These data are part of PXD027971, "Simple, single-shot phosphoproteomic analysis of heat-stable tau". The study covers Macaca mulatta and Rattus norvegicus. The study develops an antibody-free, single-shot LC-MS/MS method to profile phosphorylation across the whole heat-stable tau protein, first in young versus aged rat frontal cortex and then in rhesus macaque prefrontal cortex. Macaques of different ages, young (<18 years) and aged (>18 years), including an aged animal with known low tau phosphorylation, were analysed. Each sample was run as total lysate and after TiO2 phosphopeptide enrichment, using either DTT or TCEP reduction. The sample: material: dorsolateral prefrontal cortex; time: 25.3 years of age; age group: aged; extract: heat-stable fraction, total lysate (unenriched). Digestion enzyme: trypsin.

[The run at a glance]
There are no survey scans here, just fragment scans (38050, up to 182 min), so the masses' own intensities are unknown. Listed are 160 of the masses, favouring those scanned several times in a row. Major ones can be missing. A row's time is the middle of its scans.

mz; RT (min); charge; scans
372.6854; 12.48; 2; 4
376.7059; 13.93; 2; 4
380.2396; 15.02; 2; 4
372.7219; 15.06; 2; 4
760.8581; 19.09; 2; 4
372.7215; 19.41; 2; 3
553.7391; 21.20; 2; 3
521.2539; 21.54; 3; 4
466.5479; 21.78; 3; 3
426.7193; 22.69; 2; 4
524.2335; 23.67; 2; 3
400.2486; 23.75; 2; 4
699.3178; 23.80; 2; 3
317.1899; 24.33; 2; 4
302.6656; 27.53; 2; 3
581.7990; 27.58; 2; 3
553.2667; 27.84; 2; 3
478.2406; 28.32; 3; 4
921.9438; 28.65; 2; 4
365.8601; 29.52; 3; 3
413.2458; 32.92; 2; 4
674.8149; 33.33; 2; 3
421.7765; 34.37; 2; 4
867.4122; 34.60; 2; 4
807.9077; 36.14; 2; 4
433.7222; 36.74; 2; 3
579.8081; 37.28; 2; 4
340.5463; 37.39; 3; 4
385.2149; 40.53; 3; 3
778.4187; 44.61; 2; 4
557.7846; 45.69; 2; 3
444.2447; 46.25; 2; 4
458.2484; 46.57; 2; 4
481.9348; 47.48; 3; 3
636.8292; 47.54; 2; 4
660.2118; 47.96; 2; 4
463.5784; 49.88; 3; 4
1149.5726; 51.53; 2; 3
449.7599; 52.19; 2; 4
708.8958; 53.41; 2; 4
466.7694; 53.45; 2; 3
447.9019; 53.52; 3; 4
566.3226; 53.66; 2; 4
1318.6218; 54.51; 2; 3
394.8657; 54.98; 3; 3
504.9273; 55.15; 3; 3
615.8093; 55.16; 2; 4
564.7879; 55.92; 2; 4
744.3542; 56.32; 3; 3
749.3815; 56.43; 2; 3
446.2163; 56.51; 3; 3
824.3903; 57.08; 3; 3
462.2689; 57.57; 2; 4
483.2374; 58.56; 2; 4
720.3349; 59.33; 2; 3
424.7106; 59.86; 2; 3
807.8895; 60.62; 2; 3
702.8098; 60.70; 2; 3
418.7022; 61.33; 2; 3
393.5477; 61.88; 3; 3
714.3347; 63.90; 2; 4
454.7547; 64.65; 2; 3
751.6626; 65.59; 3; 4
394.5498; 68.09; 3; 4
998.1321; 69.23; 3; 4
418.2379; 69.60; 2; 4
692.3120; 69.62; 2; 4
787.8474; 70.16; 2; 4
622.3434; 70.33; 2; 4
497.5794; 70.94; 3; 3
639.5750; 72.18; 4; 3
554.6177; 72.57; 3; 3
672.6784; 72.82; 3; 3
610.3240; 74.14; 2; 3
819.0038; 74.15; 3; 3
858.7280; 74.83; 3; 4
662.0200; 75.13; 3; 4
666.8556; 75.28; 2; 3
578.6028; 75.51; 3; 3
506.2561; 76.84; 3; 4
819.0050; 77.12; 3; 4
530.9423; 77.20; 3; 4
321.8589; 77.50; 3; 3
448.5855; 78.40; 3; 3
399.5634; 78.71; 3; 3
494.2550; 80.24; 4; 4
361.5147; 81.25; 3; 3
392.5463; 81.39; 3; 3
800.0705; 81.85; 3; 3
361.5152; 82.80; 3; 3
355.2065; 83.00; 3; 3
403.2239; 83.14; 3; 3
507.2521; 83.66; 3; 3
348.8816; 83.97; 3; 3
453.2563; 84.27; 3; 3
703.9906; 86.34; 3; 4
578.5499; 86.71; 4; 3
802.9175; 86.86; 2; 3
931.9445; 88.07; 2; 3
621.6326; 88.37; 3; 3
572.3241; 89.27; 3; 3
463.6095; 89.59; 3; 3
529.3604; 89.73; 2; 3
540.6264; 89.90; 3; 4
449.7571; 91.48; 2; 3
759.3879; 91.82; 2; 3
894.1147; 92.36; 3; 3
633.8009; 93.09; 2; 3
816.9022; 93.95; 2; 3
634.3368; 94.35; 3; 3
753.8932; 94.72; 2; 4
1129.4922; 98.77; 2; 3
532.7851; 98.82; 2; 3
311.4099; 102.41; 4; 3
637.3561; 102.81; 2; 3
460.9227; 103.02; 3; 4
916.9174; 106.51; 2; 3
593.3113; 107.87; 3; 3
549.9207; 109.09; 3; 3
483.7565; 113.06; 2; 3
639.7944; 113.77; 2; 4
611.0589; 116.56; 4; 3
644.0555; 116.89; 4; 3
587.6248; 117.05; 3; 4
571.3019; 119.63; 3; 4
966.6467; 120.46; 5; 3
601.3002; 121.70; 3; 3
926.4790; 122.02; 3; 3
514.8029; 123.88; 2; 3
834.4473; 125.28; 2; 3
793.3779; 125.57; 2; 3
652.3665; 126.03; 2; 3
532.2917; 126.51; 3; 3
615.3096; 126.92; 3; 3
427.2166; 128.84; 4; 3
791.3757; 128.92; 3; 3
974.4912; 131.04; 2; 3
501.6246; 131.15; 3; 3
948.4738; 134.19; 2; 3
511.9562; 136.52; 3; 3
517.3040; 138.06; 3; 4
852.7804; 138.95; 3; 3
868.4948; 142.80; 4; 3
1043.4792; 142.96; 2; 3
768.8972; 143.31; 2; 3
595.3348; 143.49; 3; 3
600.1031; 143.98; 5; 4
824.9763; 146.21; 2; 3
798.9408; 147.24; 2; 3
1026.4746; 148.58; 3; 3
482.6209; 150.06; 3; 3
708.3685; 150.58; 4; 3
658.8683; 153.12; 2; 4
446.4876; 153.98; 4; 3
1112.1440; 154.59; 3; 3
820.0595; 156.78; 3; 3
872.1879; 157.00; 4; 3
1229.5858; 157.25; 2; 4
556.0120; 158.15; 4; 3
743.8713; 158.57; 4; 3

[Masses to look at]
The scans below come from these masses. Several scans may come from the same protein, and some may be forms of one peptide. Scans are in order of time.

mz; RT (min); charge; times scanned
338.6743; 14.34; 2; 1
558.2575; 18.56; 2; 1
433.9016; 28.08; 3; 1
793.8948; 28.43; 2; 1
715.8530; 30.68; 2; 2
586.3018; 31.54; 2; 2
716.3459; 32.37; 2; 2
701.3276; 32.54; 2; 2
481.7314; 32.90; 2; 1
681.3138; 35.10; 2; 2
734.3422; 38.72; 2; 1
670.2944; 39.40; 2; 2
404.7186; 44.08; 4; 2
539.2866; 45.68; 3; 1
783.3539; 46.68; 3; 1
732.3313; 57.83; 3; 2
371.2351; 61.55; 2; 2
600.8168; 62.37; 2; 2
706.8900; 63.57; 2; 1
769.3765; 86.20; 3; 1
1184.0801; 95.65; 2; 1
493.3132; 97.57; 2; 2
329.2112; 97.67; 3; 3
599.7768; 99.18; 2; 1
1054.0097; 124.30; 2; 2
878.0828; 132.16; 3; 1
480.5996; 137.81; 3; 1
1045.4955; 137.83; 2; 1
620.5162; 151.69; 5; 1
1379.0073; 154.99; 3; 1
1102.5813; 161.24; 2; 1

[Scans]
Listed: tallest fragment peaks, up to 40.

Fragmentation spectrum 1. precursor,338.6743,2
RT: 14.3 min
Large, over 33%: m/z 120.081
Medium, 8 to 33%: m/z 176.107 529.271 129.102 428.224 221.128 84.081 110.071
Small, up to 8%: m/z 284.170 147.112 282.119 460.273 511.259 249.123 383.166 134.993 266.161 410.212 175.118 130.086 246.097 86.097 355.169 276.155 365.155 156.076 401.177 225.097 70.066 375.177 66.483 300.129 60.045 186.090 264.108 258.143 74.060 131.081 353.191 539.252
Explained peaks: none
ID: no confident match

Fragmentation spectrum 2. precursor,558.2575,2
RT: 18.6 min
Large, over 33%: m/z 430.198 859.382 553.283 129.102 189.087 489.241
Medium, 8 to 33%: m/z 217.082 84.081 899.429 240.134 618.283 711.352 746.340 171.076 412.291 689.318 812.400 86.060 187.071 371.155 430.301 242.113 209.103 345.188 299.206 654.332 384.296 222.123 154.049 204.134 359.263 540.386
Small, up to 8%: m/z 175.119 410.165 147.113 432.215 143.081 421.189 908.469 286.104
Explained peaks:
175.119 → y1 +R
553.283 → y5
654.332 → y6 +T
711.352 → y7 +G
812.400 → y8 +T
899.429 → y9 +S
217.082 → b2 +SE
286.104 → b3-H2O
189.087 → a2
ID: SESTGTPGHSR
Estimated probability: 99%
From: Oxidation resistance protein 1 (EGK_19198, A0A8J8Y6V7)

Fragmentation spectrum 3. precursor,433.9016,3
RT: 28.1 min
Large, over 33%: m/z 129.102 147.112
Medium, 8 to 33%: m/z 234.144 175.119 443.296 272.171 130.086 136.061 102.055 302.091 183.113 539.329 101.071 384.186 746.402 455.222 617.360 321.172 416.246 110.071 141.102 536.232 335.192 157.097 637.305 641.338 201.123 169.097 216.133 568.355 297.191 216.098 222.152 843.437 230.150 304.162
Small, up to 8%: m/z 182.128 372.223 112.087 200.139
Explained peaks:
147.112 → y1 +K
443.296 → y4 +PAK
222.152 → y4++
617.360 → y6 +SS
746.402 → y7 +E
169.097 → b2 +AP
384.186 → b4 +SQ
455.222 → b5 +A
129.102 → y1-H2O
130.086 → y1-NH3
141.102 → a2
297.191 → internal PAK
101.071 → imm Q
102.055 → imm E
ID: APSQAVESSPAKK
Estimated probability: 99%
From: RALBP1 associated Eps domain containing 2 (REPS2, F7CLI2)

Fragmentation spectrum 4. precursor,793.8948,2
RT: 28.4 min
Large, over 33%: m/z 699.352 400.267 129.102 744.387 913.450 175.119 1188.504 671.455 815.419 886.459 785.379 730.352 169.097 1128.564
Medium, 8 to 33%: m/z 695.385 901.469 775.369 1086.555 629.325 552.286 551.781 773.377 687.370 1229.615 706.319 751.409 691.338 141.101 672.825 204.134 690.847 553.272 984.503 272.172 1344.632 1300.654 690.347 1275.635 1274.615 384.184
Explained peaks:
204.134 → y2 +GK
687.370 → y6
744.387 → y7 +G
815.419 → y8 +A
886.459 → y9 +A
1128.564 → y11 +NQ
1229.615 → y12 +T
1300.654 → y13 +A
699.352 → y14++ +P
129.102 → y1-H2O
690.347 → y14-H2O++
690.847 → y14-NH3++
384.184 → internal PATN
ID: TSPATNQAAGPEEKGK isolated at M+1
Estimated probability: 99%
From: Purkinje cell protein 4-like protein 1 (PCP4L1, H9FYP4)

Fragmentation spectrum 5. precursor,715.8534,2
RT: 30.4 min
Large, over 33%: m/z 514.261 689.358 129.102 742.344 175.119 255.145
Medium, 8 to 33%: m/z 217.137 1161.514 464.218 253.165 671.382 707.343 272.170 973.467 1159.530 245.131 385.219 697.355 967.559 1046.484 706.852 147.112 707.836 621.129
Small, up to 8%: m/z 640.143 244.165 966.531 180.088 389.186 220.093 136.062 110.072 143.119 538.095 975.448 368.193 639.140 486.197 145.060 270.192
Explained peaks:
175.119 → y1 +R
272.170 → y2 +P
689.358 → y7
975.448 → y10 +GND
1046.484 → y11 +A
1161.514 → y12 +D
270.192 → b2 +IR
385.219 → b3 +D
742.344 → b7
1159.530 → b12
255.145 → y2-NH3
514.261 → y5-NH3
253.165 → b2-NH3
368.193 → b3-NH3
706.852 → precursor-H2O++
707.343 → precursor-NH3++
ID: IRDAGNDSASTAPR
Estimated probability: 90%
From: Oxidation resistance protein 1 (EGK_19198, A0A8J8Y6V7)

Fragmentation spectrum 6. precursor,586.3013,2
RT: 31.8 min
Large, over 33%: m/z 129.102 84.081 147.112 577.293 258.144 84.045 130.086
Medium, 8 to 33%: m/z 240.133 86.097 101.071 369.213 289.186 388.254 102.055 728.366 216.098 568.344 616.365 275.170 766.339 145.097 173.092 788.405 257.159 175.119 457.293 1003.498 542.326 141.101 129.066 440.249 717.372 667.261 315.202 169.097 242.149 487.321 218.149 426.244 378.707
Against scan 3, the neutral mass is about 128.09 Da lighter. Shared peaks include that scan's b2 and y1. Moved by the same mass: scan 3's y4 to 315.202 (y3 here).
Explained peaks:
147.112 → y1 +K
218.149 → y2 +A
315.202 → y3 +P
717.372 → y7
788.405 → y8 +A
1003.498 → y10 +SQ
169.097 → b2 +AP
129.102 → y1-H2O
130.086 → y1-NH3
141.101 → a2
577.293 → precursor-H2O++
84.045 → imm E-H2O
84.081 → imm K-NH3
101.071 → imm Q
102.055 → imm E
ID: APSQAVESSPAK
Estimated probability: 99%
From: RALBP1 associated Eps domain containing 2 (REPS2, F7CLI2)

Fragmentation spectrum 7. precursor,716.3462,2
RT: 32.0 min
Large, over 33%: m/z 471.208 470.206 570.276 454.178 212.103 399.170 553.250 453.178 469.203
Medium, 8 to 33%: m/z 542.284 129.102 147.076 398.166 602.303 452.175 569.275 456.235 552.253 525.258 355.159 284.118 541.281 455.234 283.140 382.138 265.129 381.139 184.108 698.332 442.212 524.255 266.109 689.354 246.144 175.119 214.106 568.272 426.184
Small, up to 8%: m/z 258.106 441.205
Explained peaks: none
ID: unassigned

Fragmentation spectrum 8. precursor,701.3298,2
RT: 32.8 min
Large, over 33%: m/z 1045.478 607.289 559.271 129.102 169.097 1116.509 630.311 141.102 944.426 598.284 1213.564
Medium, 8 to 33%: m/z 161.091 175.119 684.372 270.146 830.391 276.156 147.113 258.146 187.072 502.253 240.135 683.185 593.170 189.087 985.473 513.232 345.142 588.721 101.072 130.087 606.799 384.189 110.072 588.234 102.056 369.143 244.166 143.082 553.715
Explained peaks:
147.113 → y1 +K
276.156 → y2 +E
502.253 → y4 +PE
559.271 → y5 +G
630.311 → y6 +A
830.391 → y8 +Q[Deamidated]A
944.426 → y9 +N
1045.478 → y10 +T
1116.509 → y11 +A
1213.564 → y12 +P
607.289 → y12++
189.087 → b2 +TS
129.102 → y1-H2O
130.087 → y1-NH3
598.284 → y12-H2O++
161.091 → a2
258.146 → a3
141.102 → internal PA-CO
143.082 → internal AA
169.097 → internal PA
270.146 → internal PAT
345.142 → internal TNQ[Deamidated]
384.189 → internal PATN
513.232 → internal PATNQ[Deamidated]
102.056 → imm E
ID: TSPATNQ[Deamidated]AAGPEEK
Estimated probability: 90%
Alternative assignments: TSPATN[Deamidated]QAAGPEEK (5%)
From: Purkinje cell protein 4-like protein 1 (PCP4L1, H9FYP4)

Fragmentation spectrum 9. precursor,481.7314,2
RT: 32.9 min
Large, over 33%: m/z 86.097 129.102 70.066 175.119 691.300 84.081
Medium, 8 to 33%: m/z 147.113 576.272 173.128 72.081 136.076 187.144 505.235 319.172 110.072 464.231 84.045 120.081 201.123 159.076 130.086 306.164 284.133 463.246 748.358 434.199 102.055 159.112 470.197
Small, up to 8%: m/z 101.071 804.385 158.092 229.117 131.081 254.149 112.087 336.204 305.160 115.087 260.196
Explained peaks:
175.119 → y1 +R
319.172 → y3 +SG
434.199 → y4 +D
505.235 → y5 +A
576.272 → y6 +A
691.300 → y7 +D
804.385 → y8 +L
159.076 → b2 +AS
158.092 → y1-NH3
254.149 → b3-H2O
131.081 → a2
86.097 → imm L/I
112.087 → imm R-NH3
ID: ASLDAADSGR
Estimated probability: 99%
From: Rap guanine nucleotide exchange factor 2 (RAPGEF2, A0A1D5Q7Y4)

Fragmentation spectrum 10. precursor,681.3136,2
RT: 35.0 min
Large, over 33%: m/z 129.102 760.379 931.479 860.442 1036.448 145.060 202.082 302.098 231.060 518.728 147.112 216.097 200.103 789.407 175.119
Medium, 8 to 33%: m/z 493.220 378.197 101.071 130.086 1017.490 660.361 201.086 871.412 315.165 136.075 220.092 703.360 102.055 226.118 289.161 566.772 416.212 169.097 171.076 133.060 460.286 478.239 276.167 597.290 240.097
Explained peaks:
147.112 → y1 +K
378.197 → y4 +GSS
493.220 → y5 +D
703.360 → y7 +PI
760.379 → y8 +G
1017.490 → y10 +EQ
145.060 → b2 +SG
216.097 → b3 +A
129.102 → y1-H2O
130.086 → y1-NH3
871.412 → y9-NH3
101.071 → imm Q
102.055 → imm E
ID: SGAEEQGPIDGSSK
Estimated probability: 99%
From: Trans-golgi network protein 2 (TGOLN2, A0A1D5QHS8)
Likely also present: DDAQAAEAEANKK (2+), giving b2 231.060, b3 302.098, y4 460.286, y6 660.361, y7 789.407, y8 860.442, y9 931.479

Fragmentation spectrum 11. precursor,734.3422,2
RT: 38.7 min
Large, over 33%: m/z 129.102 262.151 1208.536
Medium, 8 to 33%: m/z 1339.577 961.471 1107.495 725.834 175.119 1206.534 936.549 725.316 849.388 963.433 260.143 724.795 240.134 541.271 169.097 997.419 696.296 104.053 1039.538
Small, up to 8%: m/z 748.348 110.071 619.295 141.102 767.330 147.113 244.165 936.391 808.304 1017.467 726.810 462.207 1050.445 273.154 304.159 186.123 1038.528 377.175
Explained peaks:
175.119 → y1 +R
262.151 → y2 +S
377.175 → y3 +D
748.348 → y6 +EEI
963.433 → y8 +NT
1107.495 → y10 +GS
1208.536 → y11 +T
1339.577 → y12 +M
260.143 → b2 +KM
619.295 → b6
849.388 → b8 +TE
1206.534 → b11 +EID
725.834 → precursor-NH3++
104.053 → imm M
ID: KMTGSNTEEIDSR
Estimated probability: 99%
From: Oxidation resistance protein 1 (EGK_19198, A0A8J8Y6V7)

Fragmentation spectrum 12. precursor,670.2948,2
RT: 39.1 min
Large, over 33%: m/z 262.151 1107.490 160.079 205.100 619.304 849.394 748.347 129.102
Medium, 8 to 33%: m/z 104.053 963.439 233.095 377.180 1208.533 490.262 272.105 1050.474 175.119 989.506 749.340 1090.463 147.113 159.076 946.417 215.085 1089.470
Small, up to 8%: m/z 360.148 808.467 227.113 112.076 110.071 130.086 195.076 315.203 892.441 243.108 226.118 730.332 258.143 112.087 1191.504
Against scan 11, this peptide measures about 128.09 Da lighter. Shared peaks include that scan's y1, y2, y3, y6, y8, y10 and y11.
Explained peaks:
175.119 → y1 +R
262.151 → y2 +S
377.180 → y3 +D
490.262 → y4 +I
619.304 → y5 +E
748.347 → y6 +E
849.394 → y7 +T
963.439 → y8 +N
1050.474 → y9 +S
1107.490 → y10 +G
1208.533 → y11 +T
233.095 → b2 +MT
360.148 → y3-NH3
730.332 → y6-H2O
946.417 → y8-NH3
1090.463 → y10-NH3
1191.504 → y11-NH3
215.085 → b2-H2O
272.105 → b3-H2O
205.100 → a2
159.076 → internal TG
104.053 → imm M
112.087 → imm R-NH3
ID: MTGSNTEEIDSR
Estimated probability: 99%
From: Oxidation resistance protein 1 (EGK_19198, A0A8J8Y6V7)

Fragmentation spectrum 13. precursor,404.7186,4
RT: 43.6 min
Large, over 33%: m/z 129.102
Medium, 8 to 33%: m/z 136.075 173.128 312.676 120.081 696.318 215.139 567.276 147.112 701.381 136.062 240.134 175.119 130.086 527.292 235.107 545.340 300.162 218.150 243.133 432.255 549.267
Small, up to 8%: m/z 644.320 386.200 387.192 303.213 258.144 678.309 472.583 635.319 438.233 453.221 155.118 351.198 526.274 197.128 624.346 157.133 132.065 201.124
Explained peaks:
147.112 → y1 +K
218.150 → y2 +A
701.381 → y6
351.198 → y6++
644.320 → y11++
472.583 → y12+++ +K
201.124 → b2 +TV
129.102 → y1-H2O
130.086 → y1-NH3
635.319 → y11-H2O++
173.128 → a2
ID: TVKEEAEKPEKEAK
Estimated probability: 90%
From: Glucosidase 2 subunit beta (PRKCSH, F7C6C6)

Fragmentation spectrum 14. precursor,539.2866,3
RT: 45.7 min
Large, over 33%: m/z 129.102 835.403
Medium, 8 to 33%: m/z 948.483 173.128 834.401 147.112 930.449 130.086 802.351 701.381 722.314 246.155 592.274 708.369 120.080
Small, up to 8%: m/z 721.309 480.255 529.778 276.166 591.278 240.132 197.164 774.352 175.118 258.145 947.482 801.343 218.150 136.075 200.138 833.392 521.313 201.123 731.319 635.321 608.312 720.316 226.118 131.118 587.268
The same neutral mass as scan 13, in a different charge state, but 2 min later. The peaks in common include that scan's b2, y1, y2 and y6.
Explained peaks:
147.112 → y1 +K
218.150 → y2 +A
701.381 → y6
708.369 → y12++
201.123 → b2 +TV
129.102 → y1-H2O
130.086 → y1-NH3
200.138 → y2-H2O
635.321 → y11-H2O++
173.128 → a2
ID: TVKEEAEKPEKEAK
Estimated probability: 90%
From: Glucosidase 2 subunit beta (PRKCSH, F7C6C6)

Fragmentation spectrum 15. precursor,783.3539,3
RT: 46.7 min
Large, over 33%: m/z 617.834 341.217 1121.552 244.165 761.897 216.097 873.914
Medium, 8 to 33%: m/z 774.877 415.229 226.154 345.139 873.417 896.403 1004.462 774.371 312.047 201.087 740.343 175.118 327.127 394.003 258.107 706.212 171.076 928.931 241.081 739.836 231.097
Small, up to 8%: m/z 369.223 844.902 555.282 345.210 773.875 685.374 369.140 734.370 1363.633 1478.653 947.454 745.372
Explained peaks:
244.165 → y2 +PK
345.210 → y3 +T
1004.462 → y9
1363.633 → y13
1478.653 → y14 +D
739.836 → y14++
844.902 → y16++ +PI
873.417 → y17++ +G
216.097 → b3 +SGA
345.139 → b4 +E
226.154 → y2-H2O
928.931 → y18-NH3++
327.127 → b4-H2O
258.107 → internal GAE
740.343 → y14++ isotope
873.914 → y17++ isotope
ID: SGAEEQGPIDGSSKSDAEEQTPK isolated at M+1
Estimated probability: 85%
Alternative assignments: other (15%)
From: Trans-golgi network protein 2 (TGOLN2, A0A1D5QHS8)

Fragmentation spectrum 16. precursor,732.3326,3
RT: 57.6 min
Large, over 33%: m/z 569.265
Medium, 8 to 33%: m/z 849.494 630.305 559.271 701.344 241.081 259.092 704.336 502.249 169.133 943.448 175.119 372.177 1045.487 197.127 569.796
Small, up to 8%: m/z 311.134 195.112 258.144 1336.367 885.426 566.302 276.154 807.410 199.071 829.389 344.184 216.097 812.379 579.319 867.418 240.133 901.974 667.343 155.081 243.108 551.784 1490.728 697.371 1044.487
Relative to scan 8, this peptide measures about 793.33 Da heavier. Shared peaks include scan 8's y2, y4, y5 and y6.
Explained peaks:
276.154 → y2 +EK
502.249 → y4 +PE
559.271 → y5 +G
630.305 → y6 +A
701.344 → y7 +A
829.389 → y8 +Q
943.448 → y9 +N
1044.487 → y10 +T
259.092 → b2 +[Acetyl]-SE
372.177 → b3 +L
258.144 → y2-H2O
812.379 → y8-NH3
241.081 → b2-H2O
885.426 → b8-H3PO4
344.184 → a3
155.081 → internal GP
216.097 → internal NT
243.108 → internal NQ
ID: [Acetyl]-SELNTKTS[Phospho]PATNQAAGPEEK
Estimated probability: 80%
Alternative assignments: [Acetyl]-SELNTKT[Phospho]SPATNQAAGPEEK (10%); [Acetyl]-SELNT[Phospho]KTSPATNQAAGPEEK (5%)
From: Purkinje cell protein 4-like protein 1 (PCP4L1, H9FYP4)

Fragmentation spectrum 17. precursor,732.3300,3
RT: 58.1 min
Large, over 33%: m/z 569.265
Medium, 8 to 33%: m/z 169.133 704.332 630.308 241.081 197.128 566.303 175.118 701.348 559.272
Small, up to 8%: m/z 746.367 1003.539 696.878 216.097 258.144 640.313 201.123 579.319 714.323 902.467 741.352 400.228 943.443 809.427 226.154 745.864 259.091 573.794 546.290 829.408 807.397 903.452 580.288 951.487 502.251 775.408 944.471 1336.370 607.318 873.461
Compared with scan 8, this peptide measures about 793.32 Da heavier. Recurring here: that scan's y4, y5 and y6.
Explained peaks:
502.251 → y4
559.272 → y5 +G
630.308 → y6 +A
701.348 → y7 +A
829.408 → y8 +Q
943.443 → y9 +N
259.091 → b2 +[Acetyl]-SE
258.144 → y2-H2O
241.081 → b2-H2O
569.265 → b5-H2O
216.097 → internal NT
ID: [Acetyl]-SELNTKTS[Phospho]PATNQAAGPEEK
Estimated probability: 55%
Alternative assignments: [Acetyl]-SELNTKTSPAT[Phospho]NQAAGPEEK (25%); other (20%)
From: Purkinje cell protein 4-like protein 1 (PCP4L1, H9FYP4), if the peptide is right

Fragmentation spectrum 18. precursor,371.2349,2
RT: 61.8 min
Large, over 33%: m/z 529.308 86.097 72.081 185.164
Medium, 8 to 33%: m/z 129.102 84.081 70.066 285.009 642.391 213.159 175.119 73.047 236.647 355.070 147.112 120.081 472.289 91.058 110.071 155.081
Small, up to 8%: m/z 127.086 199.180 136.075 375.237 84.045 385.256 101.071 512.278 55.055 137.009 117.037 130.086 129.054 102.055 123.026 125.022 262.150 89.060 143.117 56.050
Explained peaks:
175.119 → y1 +R
262.150 → y2 +S
375.237 → y3 +L
472.289 → y4 +P
236.647 → y4++
529.308 → y5 +G
642.391 → y6 +L
213.159 → b2 +VL
512.278 → y5-NH3
185.164 → a2
127.086 → internal GP-CO
155.081 → internal GP
70.066 → imm P
72.081 → imm V
86.097 → imm L/I
ID: VLGPLSR
Estimated probability: 99%
From: Microtubule-associated protein (MAP4, A0A5F8ARB7)

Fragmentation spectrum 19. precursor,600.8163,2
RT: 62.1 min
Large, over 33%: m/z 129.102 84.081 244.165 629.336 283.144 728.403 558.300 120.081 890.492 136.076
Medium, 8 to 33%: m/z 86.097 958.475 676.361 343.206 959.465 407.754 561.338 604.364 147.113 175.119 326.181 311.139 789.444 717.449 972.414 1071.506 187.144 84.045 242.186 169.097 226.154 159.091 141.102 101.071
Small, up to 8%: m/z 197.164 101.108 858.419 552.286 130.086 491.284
Explained peaks:
147.113 → y1 +K
561.338 → y5
676.361 → y6 +D
789.444 → y7 +I
890.492 → y8 +T
311.139 → b2 +FY
129.102 → y1-H2O
130.086 → y1-NH3
283.144 → a2
84.045 → imm Q-NH3
84.081 → imm K-NH3
86.097 → imm L/I
101.071 → imm Q
101.108 → imm K
120.081 → imm F
136.076 → imm Y
ID: FYTIDTGQKK
Estimated probability: 99%
From: Oxidation resistance protein 1 (EGK_19198, A0A8J8Y6V7)

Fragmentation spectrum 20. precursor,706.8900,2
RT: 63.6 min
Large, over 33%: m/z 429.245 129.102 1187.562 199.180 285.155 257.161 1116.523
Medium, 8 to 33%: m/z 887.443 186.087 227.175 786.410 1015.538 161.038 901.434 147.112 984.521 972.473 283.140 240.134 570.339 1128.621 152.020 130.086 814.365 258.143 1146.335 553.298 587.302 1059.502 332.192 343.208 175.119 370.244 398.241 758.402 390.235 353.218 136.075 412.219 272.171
Explained peaks:
147.112 → y1 +K
332.192 → y3 +GQ
429.245 → y4 +P
758.402 → y7 +DTL
887.443 → y8 +E
1015.538 → y9 +K
1128.621 → y10 +L
186.087 → b3 +GGA
285.155 → b4 +V
398.241 → b5 +L
129.102 → y1-H2O
130.086 → y1-NH3
257.161 → y2-H2O
258.143 → y2-NH3
412.219 → y4-NH3
370.244 → a5
283.140 → internal PGQ
ID: GGAVLKEDTLPGQK
Estimated probability: 99%
From: Basigin (BSG, A0A5F8AUS2)
Likely also present: ILAGSADSEGVAAPR (2+), giving y1 175.119, b2 227.175, y2 272.171, y3 343.208, y8 786.410, y9 901.434, y10 972.473, y11 1059.502, y12 1116.523, y13 1187.562

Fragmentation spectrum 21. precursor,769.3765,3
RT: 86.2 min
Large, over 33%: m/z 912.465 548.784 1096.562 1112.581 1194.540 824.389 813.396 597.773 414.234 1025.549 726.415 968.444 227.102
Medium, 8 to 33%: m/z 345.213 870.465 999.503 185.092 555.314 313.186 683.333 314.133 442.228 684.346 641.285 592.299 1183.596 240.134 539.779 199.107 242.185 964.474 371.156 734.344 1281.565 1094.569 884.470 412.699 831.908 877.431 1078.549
Explained peaks:
345.213 → y3 +PTK
824.389 → y7
412.699 → y7++
968.444 → y9 +GS
1194.540 → y11 +PE
597.773 → y11++
1281.565 → y12 +S
641.285 → y12++
185.092 → b2 +SP
314.133 → b3 +E
442.228 → b4 +K
555.314 → b5 +I
813.396 → b7 +EE
912.465 → b8 +V
1025.549 → b9 +L
1112.581 → b10 +S
414.234 → y4-H3PO4
726.415 → y7-H3PO4
870.465 → y9-H3PO4
999.503 → y10-H3PO4
1096.562 → y11-H3PO4
548.784 → y11-H3PO4++
1183.596 → y12-H3PO4
592.299 → y12-H3PO4++
1094.569 → b10-H2O
884.470 → a8
199.107 → internal PT
227.102 → internal PE
242.185 → internal KI
313.186 → internal PSK
371.156 → internal SPEG
ID: SPEKIEEVLSPEGSPSKS[Phospho]PTK
Estimated probability: 95%
From: Gamma-adducin isoform b (ADD3, H9EUT6)

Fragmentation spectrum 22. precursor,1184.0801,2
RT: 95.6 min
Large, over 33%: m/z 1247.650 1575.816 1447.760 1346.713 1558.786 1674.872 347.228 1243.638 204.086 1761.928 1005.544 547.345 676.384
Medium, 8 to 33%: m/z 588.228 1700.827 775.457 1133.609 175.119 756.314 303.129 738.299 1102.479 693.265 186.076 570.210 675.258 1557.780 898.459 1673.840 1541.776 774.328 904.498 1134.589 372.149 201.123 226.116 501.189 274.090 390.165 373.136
Explained peaks:
347.228 → y3 +TVK
547.345 → y5 +SL
676.384 → y6 +E
775.457 → y7 +V
904.498 → y8 +E
1005.544 → y9 +T
1133.609 → y10 +Q
1247.650 → y11 +N
1346.713 → y12 +V
1447.760 → y13 +T
1575.816 → y14 +Q
1674.872 → y15 +V
1761.928 → y16 +S
303.129 → b4
390.165 → b5 +S
693.265 → b8 +SES
1558.786 → y14-NH3
372.149 → b5-H2O
588.228 → b7-H2O
675.258 → b8-H2O
774.328 → b9-H2O
201.123 → internal TV
ID: SSGASSESVQTVNQTEVESLTVK
Estimated probability: 99%
From: Oxidation resistance protein 1 (EGK_19198, A0A8J8Y6V7)

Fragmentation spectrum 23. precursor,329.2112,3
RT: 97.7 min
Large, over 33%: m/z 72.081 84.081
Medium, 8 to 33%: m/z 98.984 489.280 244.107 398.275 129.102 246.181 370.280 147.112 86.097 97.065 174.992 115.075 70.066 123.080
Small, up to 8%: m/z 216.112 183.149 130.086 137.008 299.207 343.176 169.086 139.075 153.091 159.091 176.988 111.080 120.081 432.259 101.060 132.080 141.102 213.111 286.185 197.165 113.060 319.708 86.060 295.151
Explained peaks:
147.112 → y1 +K
246.181 → y2 +V
432.259 → y3 +W
489.280 → y4 +G
299.207 → b3 +KIG
398.275 → b4 +V
129.102 → y1-H2O
130.086 → y1-NH3
141.102 → b3-H2O++
370.280 → a4
216.112 → internal GW-CO
244.107 → internal GW
343.176 → internal VGW
72.081 → imm V
84.081 → imm K-NH3
86.097 → imm L/I
159.091 → imm W
ID: KIGVVGWVK
Estimated probability: 99%
From: Acylphosphatase (ACYP2, A0A1D5RJS7)

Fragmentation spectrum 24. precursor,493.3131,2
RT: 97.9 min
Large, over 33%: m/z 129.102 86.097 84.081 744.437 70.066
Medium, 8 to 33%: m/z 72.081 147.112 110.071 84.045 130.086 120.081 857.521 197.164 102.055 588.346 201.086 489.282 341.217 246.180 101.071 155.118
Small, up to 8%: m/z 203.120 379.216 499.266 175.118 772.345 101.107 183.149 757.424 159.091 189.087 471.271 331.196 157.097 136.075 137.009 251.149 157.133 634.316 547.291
The same neutral mass as scan 23, in a different charge state and at about the same time. Recurring here: scan 23's y1, y2 and y4.
Explained peaks:
147.112 → y1 +K
246.180 → y2 +V
489.282 → y4 +GW
588.346 → y5 +V
744.437 → y7 +GV
857.521 → y8 +I
129.102 → y1-H2O
130.086 → y1-NH3
471.271 → y4-H2O
101.107 → a1
72.081 → imm V
84.081 → imm K-NH3
86.097 → imm L/I
159.091 → imm W
ID: KIGVVGWVK
Estimated probability: 99%
From: Acylphosphatase (ACYP2, A0A1D5RJS7)

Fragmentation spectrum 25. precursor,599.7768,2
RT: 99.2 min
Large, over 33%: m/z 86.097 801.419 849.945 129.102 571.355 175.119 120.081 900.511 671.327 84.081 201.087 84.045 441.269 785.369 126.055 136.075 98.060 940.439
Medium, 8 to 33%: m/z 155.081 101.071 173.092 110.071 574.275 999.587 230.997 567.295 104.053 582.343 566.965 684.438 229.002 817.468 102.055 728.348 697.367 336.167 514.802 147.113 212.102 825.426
Explained peaks:
175.119 → y1 +R
582.343 → y4 +FFL
697.367 → y5 +D
825.426 → y6 +Q
84.045 → imm Q-NH3
86.097 → imm L/I
101.071 → imm Q
120.081 → imm F
ID: GNSDQDFFLR
Estimated probability: 99%
From: Oxidation resistance protein 1 (EGK_19198, A0A8J8Y6V7)

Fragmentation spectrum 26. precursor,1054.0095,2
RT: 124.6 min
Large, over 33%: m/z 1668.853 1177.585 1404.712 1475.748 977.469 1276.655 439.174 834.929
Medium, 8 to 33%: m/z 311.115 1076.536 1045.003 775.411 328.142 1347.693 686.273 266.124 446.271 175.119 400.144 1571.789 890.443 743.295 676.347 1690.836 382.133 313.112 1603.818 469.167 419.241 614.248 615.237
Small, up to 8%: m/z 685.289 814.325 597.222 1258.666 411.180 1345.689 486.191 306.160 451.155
Explained peaks:
175.119 → y1 +R
306.160 → y2 +M
419.241 → y3 +L
676.347 → y5 +QE
775.411 → y6 +V
890.443 → y7 +D
977.469 → y8 +S
1076.536 → y9 +V
1177.585 → y10 +T
1276.655 → y11 +V
1347.693 → y12 +A
1404.712 → y13 +G
1475.748 → y14 +A
1603.818 → y15 +Q
1690.836 → y16 +S
313.112 → b4-NH3
400.144 → b5-NH3
486.191 → b6-H2O
614.248 → b7-H2O
615.237 → b7-NH3
685.289 → b8-H2O
686.273 → b8-NH3
743.295 → b9-NH3
814.325 → b10-NH3
1045.003 → precursor-H2O++
ID: QSGGSSQAGAVTVSDVQELMR
Estimated probability: 99%
From: 26S proteasome non-ATPase regulatory subunit 9 (PSMD9, G7N617)

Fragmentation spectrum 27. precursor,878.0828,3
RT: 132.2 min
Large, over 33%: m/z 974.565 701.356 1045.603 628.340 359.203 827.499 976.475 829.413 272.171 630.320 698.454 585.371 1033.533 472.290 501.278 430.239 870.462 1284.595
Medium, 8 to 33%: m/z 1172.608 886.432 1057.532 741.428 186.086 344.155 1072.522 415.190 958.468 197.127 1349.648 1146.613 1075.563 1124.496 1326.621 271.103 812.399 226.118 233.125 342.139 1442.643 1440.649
Explained peaks:
430.239 → y4
501.278 → y5 +A
630.320 → y6 +E
701.356 → y7 +A
829.413 → y8 +Q
976.475 → y9 +F
1075.563 → y10 +V
1172.608 → y11 +P
812.399 → y8-NH3
958.468 → y9-H2O
1057.532 → y10-H2O
271.103 → b3-H3PO4
342.139 → b4-H3PO4
1442.643 → b14-H2O
ID: S[Phospho]NSAPLIHGLSDTSPVFQAEAPSAR
Estimated probability: 50%
Alternative assignments: SNS[Phospho]APLIHGLSDTSPVFQAEAPSAR (25%); SNSAPLIHGLSDTS[Phospho]PVFQAEAPSAR (5%); SNSAPLIHGLS[Phospho]DTSPVFQAEAPSAR (5%)
From: Protein FAM122A (FAM122A, F7F9H1)

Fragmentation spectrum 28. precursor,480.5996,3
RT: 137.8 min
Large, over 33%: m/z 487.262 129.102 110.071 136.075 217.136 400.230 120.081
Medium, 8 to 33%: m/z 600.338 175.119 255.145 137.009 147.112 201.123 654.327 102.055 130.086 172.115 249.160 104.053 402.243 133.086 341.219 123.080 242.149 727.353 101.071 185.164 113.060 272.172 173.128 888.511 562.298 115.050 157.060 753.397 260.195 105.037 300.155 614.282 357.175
Explained peaks:
175.119 → y1 +R
272.172 → y2 +P
400.230 → y4 +GA
487.262 → y5 +S
600.338 → y6 +L
300.155 → b3 +ADI
727.353 → b7
255.145 → y2-NH3
357.175 → internal DIQ
101.071 → imm Q
ID: ADIQLDALLSGAPR
Estimated probability: 99%
From: Basigin (BSG, A0A5F8AUS2)

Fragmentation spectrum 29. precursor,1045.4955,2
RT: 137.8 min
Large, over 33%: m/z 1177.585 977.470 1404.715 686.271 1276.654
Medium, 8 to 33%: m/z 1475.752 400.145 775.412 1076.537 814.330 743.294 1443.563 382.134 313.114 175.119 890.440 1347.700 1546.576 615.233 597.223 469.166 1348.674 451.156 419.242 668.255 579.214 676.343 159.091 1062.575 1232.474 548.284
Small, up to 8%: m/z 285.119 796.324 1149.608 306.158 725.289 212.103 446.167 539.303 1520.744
Against scan 26, the neutral mass is about 17.03 Da lighter. Recurring here: scan 26's y7, y8, y9, y10, y11, y12, y13 and y14.
Explained peaks:
175.119 → y1 +R
306.158 → y2 +M
419.242 → y3 +L
548.284 → y4 +E
676.343 → y5 +Q
775.412 → y6 +V
890.440 → y7 +D
977.470 → y8 +S
1076.537 → y9 +V
1177.585 → y10 +T
1276.654 → y11 +V
1347.700 → y12 +A
1404.715 → y13 +G
1475.752 → y14 +A
313.114 → b4
400.145 → b5 +S
615.233 → b7 +SQ
686.271 → b8 +A
743.294 → b9 +G
814.330 → b10 +A
382.134 → b5-H2O
469.166 → b6-H2O
597.223 → b7-H2O
668.255 → b8-H2O
725.289 → b9-H2O
796.324 → b10-H2O
285.119 → a4
ID: [Gln->pyro-Glu]-QSGGSSQAGAVTVSDVQELMR
Estimated probability: 99%
From: 26S proteasome non-ATPase regulatory subunit 9 (PSMD9, G7N617)

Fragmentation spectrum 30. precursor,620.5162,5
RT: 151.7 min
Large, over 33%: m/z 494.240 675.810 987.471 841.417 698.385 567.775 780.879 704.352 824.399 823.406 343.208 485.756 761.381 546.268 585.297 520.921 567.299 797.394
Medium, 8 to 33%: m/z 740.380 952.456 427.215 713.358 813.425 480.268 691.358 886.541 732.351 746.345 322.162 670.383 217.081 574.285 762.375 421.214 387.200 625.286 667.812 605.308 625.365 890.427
Explained peaks:
343.208 → y3 +PAR
480.268 → y4 +H
567.299 → y5 +S
704.352 → y6 +H
761.381 → y7 +G
890.427 → y8 +E
987.471 → y9 +P
494.240 → y9++
567.775 → y10++ +F
625.286 → y11++ +D
675.810 → y12++ +T
732.351 → y13++ +I
780.879 → y14++ +P
520.921 → y14+++
546.268 → b4
322.162 → b5++ +P
740.380 → b6 +P
841.417 → b7 +T
421.214 → b7++
713.358 → b13++
823.406 → b7-H2O
824.399 → b7-NH3
813.425 → a7
217.081 → internal TD
427.215 → internal PITD
574.285 → internal PITDF
585.297 → internal PPGYIG
ID: YREPPPTPPGYIGIPITDFPEGHSHPAR
Estimated probability: 99%
From: Rap guanine nucleotide exchange factor 2 (RAPGEF2, A0A1D5Q7Y4)

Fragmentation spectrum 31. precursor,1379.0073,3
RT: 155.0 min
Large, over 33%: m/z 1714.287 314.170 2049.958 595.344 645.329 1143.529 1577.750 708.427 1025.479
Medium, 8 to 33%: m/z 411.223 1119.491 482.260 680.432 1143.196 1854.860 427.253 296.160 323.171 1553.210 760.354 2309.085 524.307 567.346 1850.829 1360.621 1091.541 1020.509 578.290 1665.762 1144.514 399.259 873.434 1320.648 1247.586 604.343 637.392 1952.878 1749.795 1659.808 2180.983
Explained peaks:
645.329 → y6
323.171 → y6++
760.354 → y7 +D
873.434 → y8 +I
1020.509 → y9 +F
1091.541 → y10 +A
1320.648 → y12 +TQ
1577.750 → y14 +EQ
1952.878 → y17 +PYD
2049.958 → y18 +P
1025.479 → y18++
2180.983 → y19 +M
2309.085 → y20 +K
1553.210 → y28++
1665.762 → y30++ +PQ
1714.287 → y31++ +P
1749.795 → y32++ +A
1854.860 → y34++ +PL
314.170 → b3 +EAL
427.253 → b4 +L
524.307 → b5 +P
637.392 → b6 +L
708.427 → b7 +A
296.160 → b3-H2O
399.259 → a4
680.432 → a7
578.290 → internal PPQPAS
604.343 → internal PLAPPQ
ID: EALLPLAPPQPASPAEEDKMPPYDEQTQAFIDAAQEAR
Estimated probability: 90%
From: Glucosidase 2 subunit beta (PRKCSH, F7C6C6)

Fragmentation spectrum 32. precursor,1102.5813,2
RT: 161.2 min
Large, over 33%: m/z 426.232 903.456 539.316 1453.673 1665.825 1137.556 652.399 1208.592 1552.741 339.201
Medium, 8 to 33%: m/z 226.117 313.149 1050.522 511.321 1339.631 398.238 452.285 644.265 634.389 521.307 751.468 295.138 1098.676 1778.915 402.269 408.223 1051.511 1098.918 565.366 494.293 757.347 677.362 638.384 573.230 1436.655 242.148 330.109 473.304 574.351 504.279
Explained peaks:
652.399 → y6
751.468 → y7 +V
1339.631 → b11
1665.825 → b15
1778.915 → b16 +I
339.201 → b3-NH3
452.285 → b4-NH3
565.366 → b5-NH3
504.279 → b9-H2O++
ID: IKNLIQGEEAY[Phospho]IVGGILHR isolated at M+1
Estimated probability: 50%
Alternative assignments: other (50%)
From: IQ motif containing H (Iqch, D4A855, Rattus norvegicus), if the peptide is right

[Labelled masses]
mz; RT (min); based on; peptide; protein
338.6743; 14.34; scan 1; unlabelled; -
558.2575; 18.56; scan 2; SESTGTPGHSR; Oxidation resistance protein 1 (A0A8J8Y6V7)
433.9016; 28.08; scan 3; APSQAVESSPAKK; REPS2
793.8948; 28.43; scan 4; TSPATNQAAGPEEKGK isolated at M+1; PCP4L1
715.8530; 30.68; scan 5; IRDAGNDSASTAPR; Oxidation resistance protein 1 (A0A8J8Y6V7)
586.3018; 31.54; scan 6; APSQAVESSPAK; REPS2
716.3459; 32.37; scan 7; unlabelled; -
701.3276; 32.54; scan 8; TSPATNQ[Deamidated]AAGPEEK (site uncertain); PCP4L1
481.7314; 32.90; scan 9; ASLDAADSGR; RAPGEF2
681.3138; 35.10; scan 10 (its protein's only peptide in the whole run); SGAEEQGPIDGSSK; TGOLN2 (rests on one peptide)
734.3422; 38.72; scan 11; KMTGSNTEEIDSR; Oxidation resistance protein 1 (A0A8J8Y6V7)
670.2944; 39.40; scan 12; MTGSNTEEIDSR; Oxidation resistance protein 1 (A0A8J8Y6V7)
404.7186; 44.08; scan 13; TVKEEAEKPEKEAK; PRKCSH
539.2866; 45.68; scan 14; TVKEEAEKPEKEAK; PRKCSH
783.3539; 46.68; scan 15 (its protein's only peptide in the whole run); SGAEEQGPIDGSSKSDAEEQTPK isolated at M+1; TGOLN2 (rests on one peptide)
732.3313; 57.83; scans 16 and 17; [Acetyl]-SELNTKTS[Phospho]PATNQAAGPEEK (site uncertain); PCP4L1
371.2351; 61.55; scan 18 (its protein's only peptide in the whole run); VLGPLSR; MAP4 (rests on one peptide)
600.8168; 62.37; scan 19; FYTIDTGQKK; Oxidation resistance protein 1 (A0A8J8Y6V7)
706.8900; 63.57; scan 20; GGAVLKEDTLPGQK; BSG
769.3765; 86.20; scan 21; SPEKIEEVLSPEGSPSKS[Phospho]PTK; ADD3
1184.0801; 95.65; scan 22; SSGASSESVQTVNQTEVESLTVK; Oxidation resistance protein 1 (A0A8J8Y6V7)
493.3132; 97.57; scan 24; KIGVVGWVK; ACYP2
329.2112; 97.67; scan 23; KIGVVGWVK; ACYP2
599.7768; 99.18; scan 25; GNSDQDFFLR; Oxidation resistance protein 1 (A0A8J8Y6V7)
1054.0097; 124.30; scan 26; QSGGSSQAGAVTVSDVQELMR; PSMD9
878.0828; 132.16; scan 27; S[Phospho]NSAPLIHGLSDTSPVFQAEAPSAR (site uncertain); FAM122A
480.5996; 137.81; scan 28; ADIQLDALLSGAPR; BSG
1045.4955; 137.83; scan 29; [Gln->pyro-Glu]-QSGGSSQAGAVTVSDVQELMR; PSMD9
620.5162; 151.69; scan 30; YREPPPTPPGYIGIPITDFPEGHSHPAR; RAPGEF2
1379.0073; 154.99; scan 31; EALLPLAPPQPASPAEEDKMPPYDEQTQAFIDAAQEAR; PRKCSH
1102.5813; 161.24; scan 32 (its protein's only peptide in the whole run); IKNLIQGEEAY[Phospho]IVGGILHR isolated at M+1 (uncertain); Iqch, if the peptide is right (rests on one peptide)

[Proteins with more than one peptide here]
- Scans 2, 5, 11, 12, 19, 22 and 25: 7 peptides of Oxidation resistance protein 1 (EGK_19198, A0A8J8Y6V7). These scans cover residues 70-79, 302-328, 362-395 and 446-455 of its 846 residues.
- Scans 3 and 6: 2 peptides of RALBP1 associated Eps domain containing 2 (REPS2, F7CLI2). These scans cover residues 535-547 of its 653 residues.
- Scans 4, 8 and 16: 3 peptides of Purkinje cell protein 4-like protein 1 (PCP4L1, H9FYP4). These scans cover residues 2-23 of its 68 residues. Scan 17 may belong here too.
- Scans 9 and 30: 2 peptides of Rap guanine nucleotide exchange factor 2 (RAPGEF2, A0A1D5Q7Y4). These scans cover residues 1439-1448 and 1598-1625 of its 1701 residues.
- Scans 10 and 15: 2 peptides of Trans-golgi network protein 2 (TGOLN2, A0A1D5QHS8). These scans cover residues 204-226 of its 451 residues.
- Scans 13, 14 and 31: 2 peptides of Glucosidase 2 subunit beta (PRKCSH, F7C6C6). These scans cover residues 178-191 and 343-380 of its 534 residues.
- Scans 20 and 28: 2 peptides of Basigin (BSG, A0A5F8AUS2). These scans cover residues 216-229 and 255-268 of its 588 residues.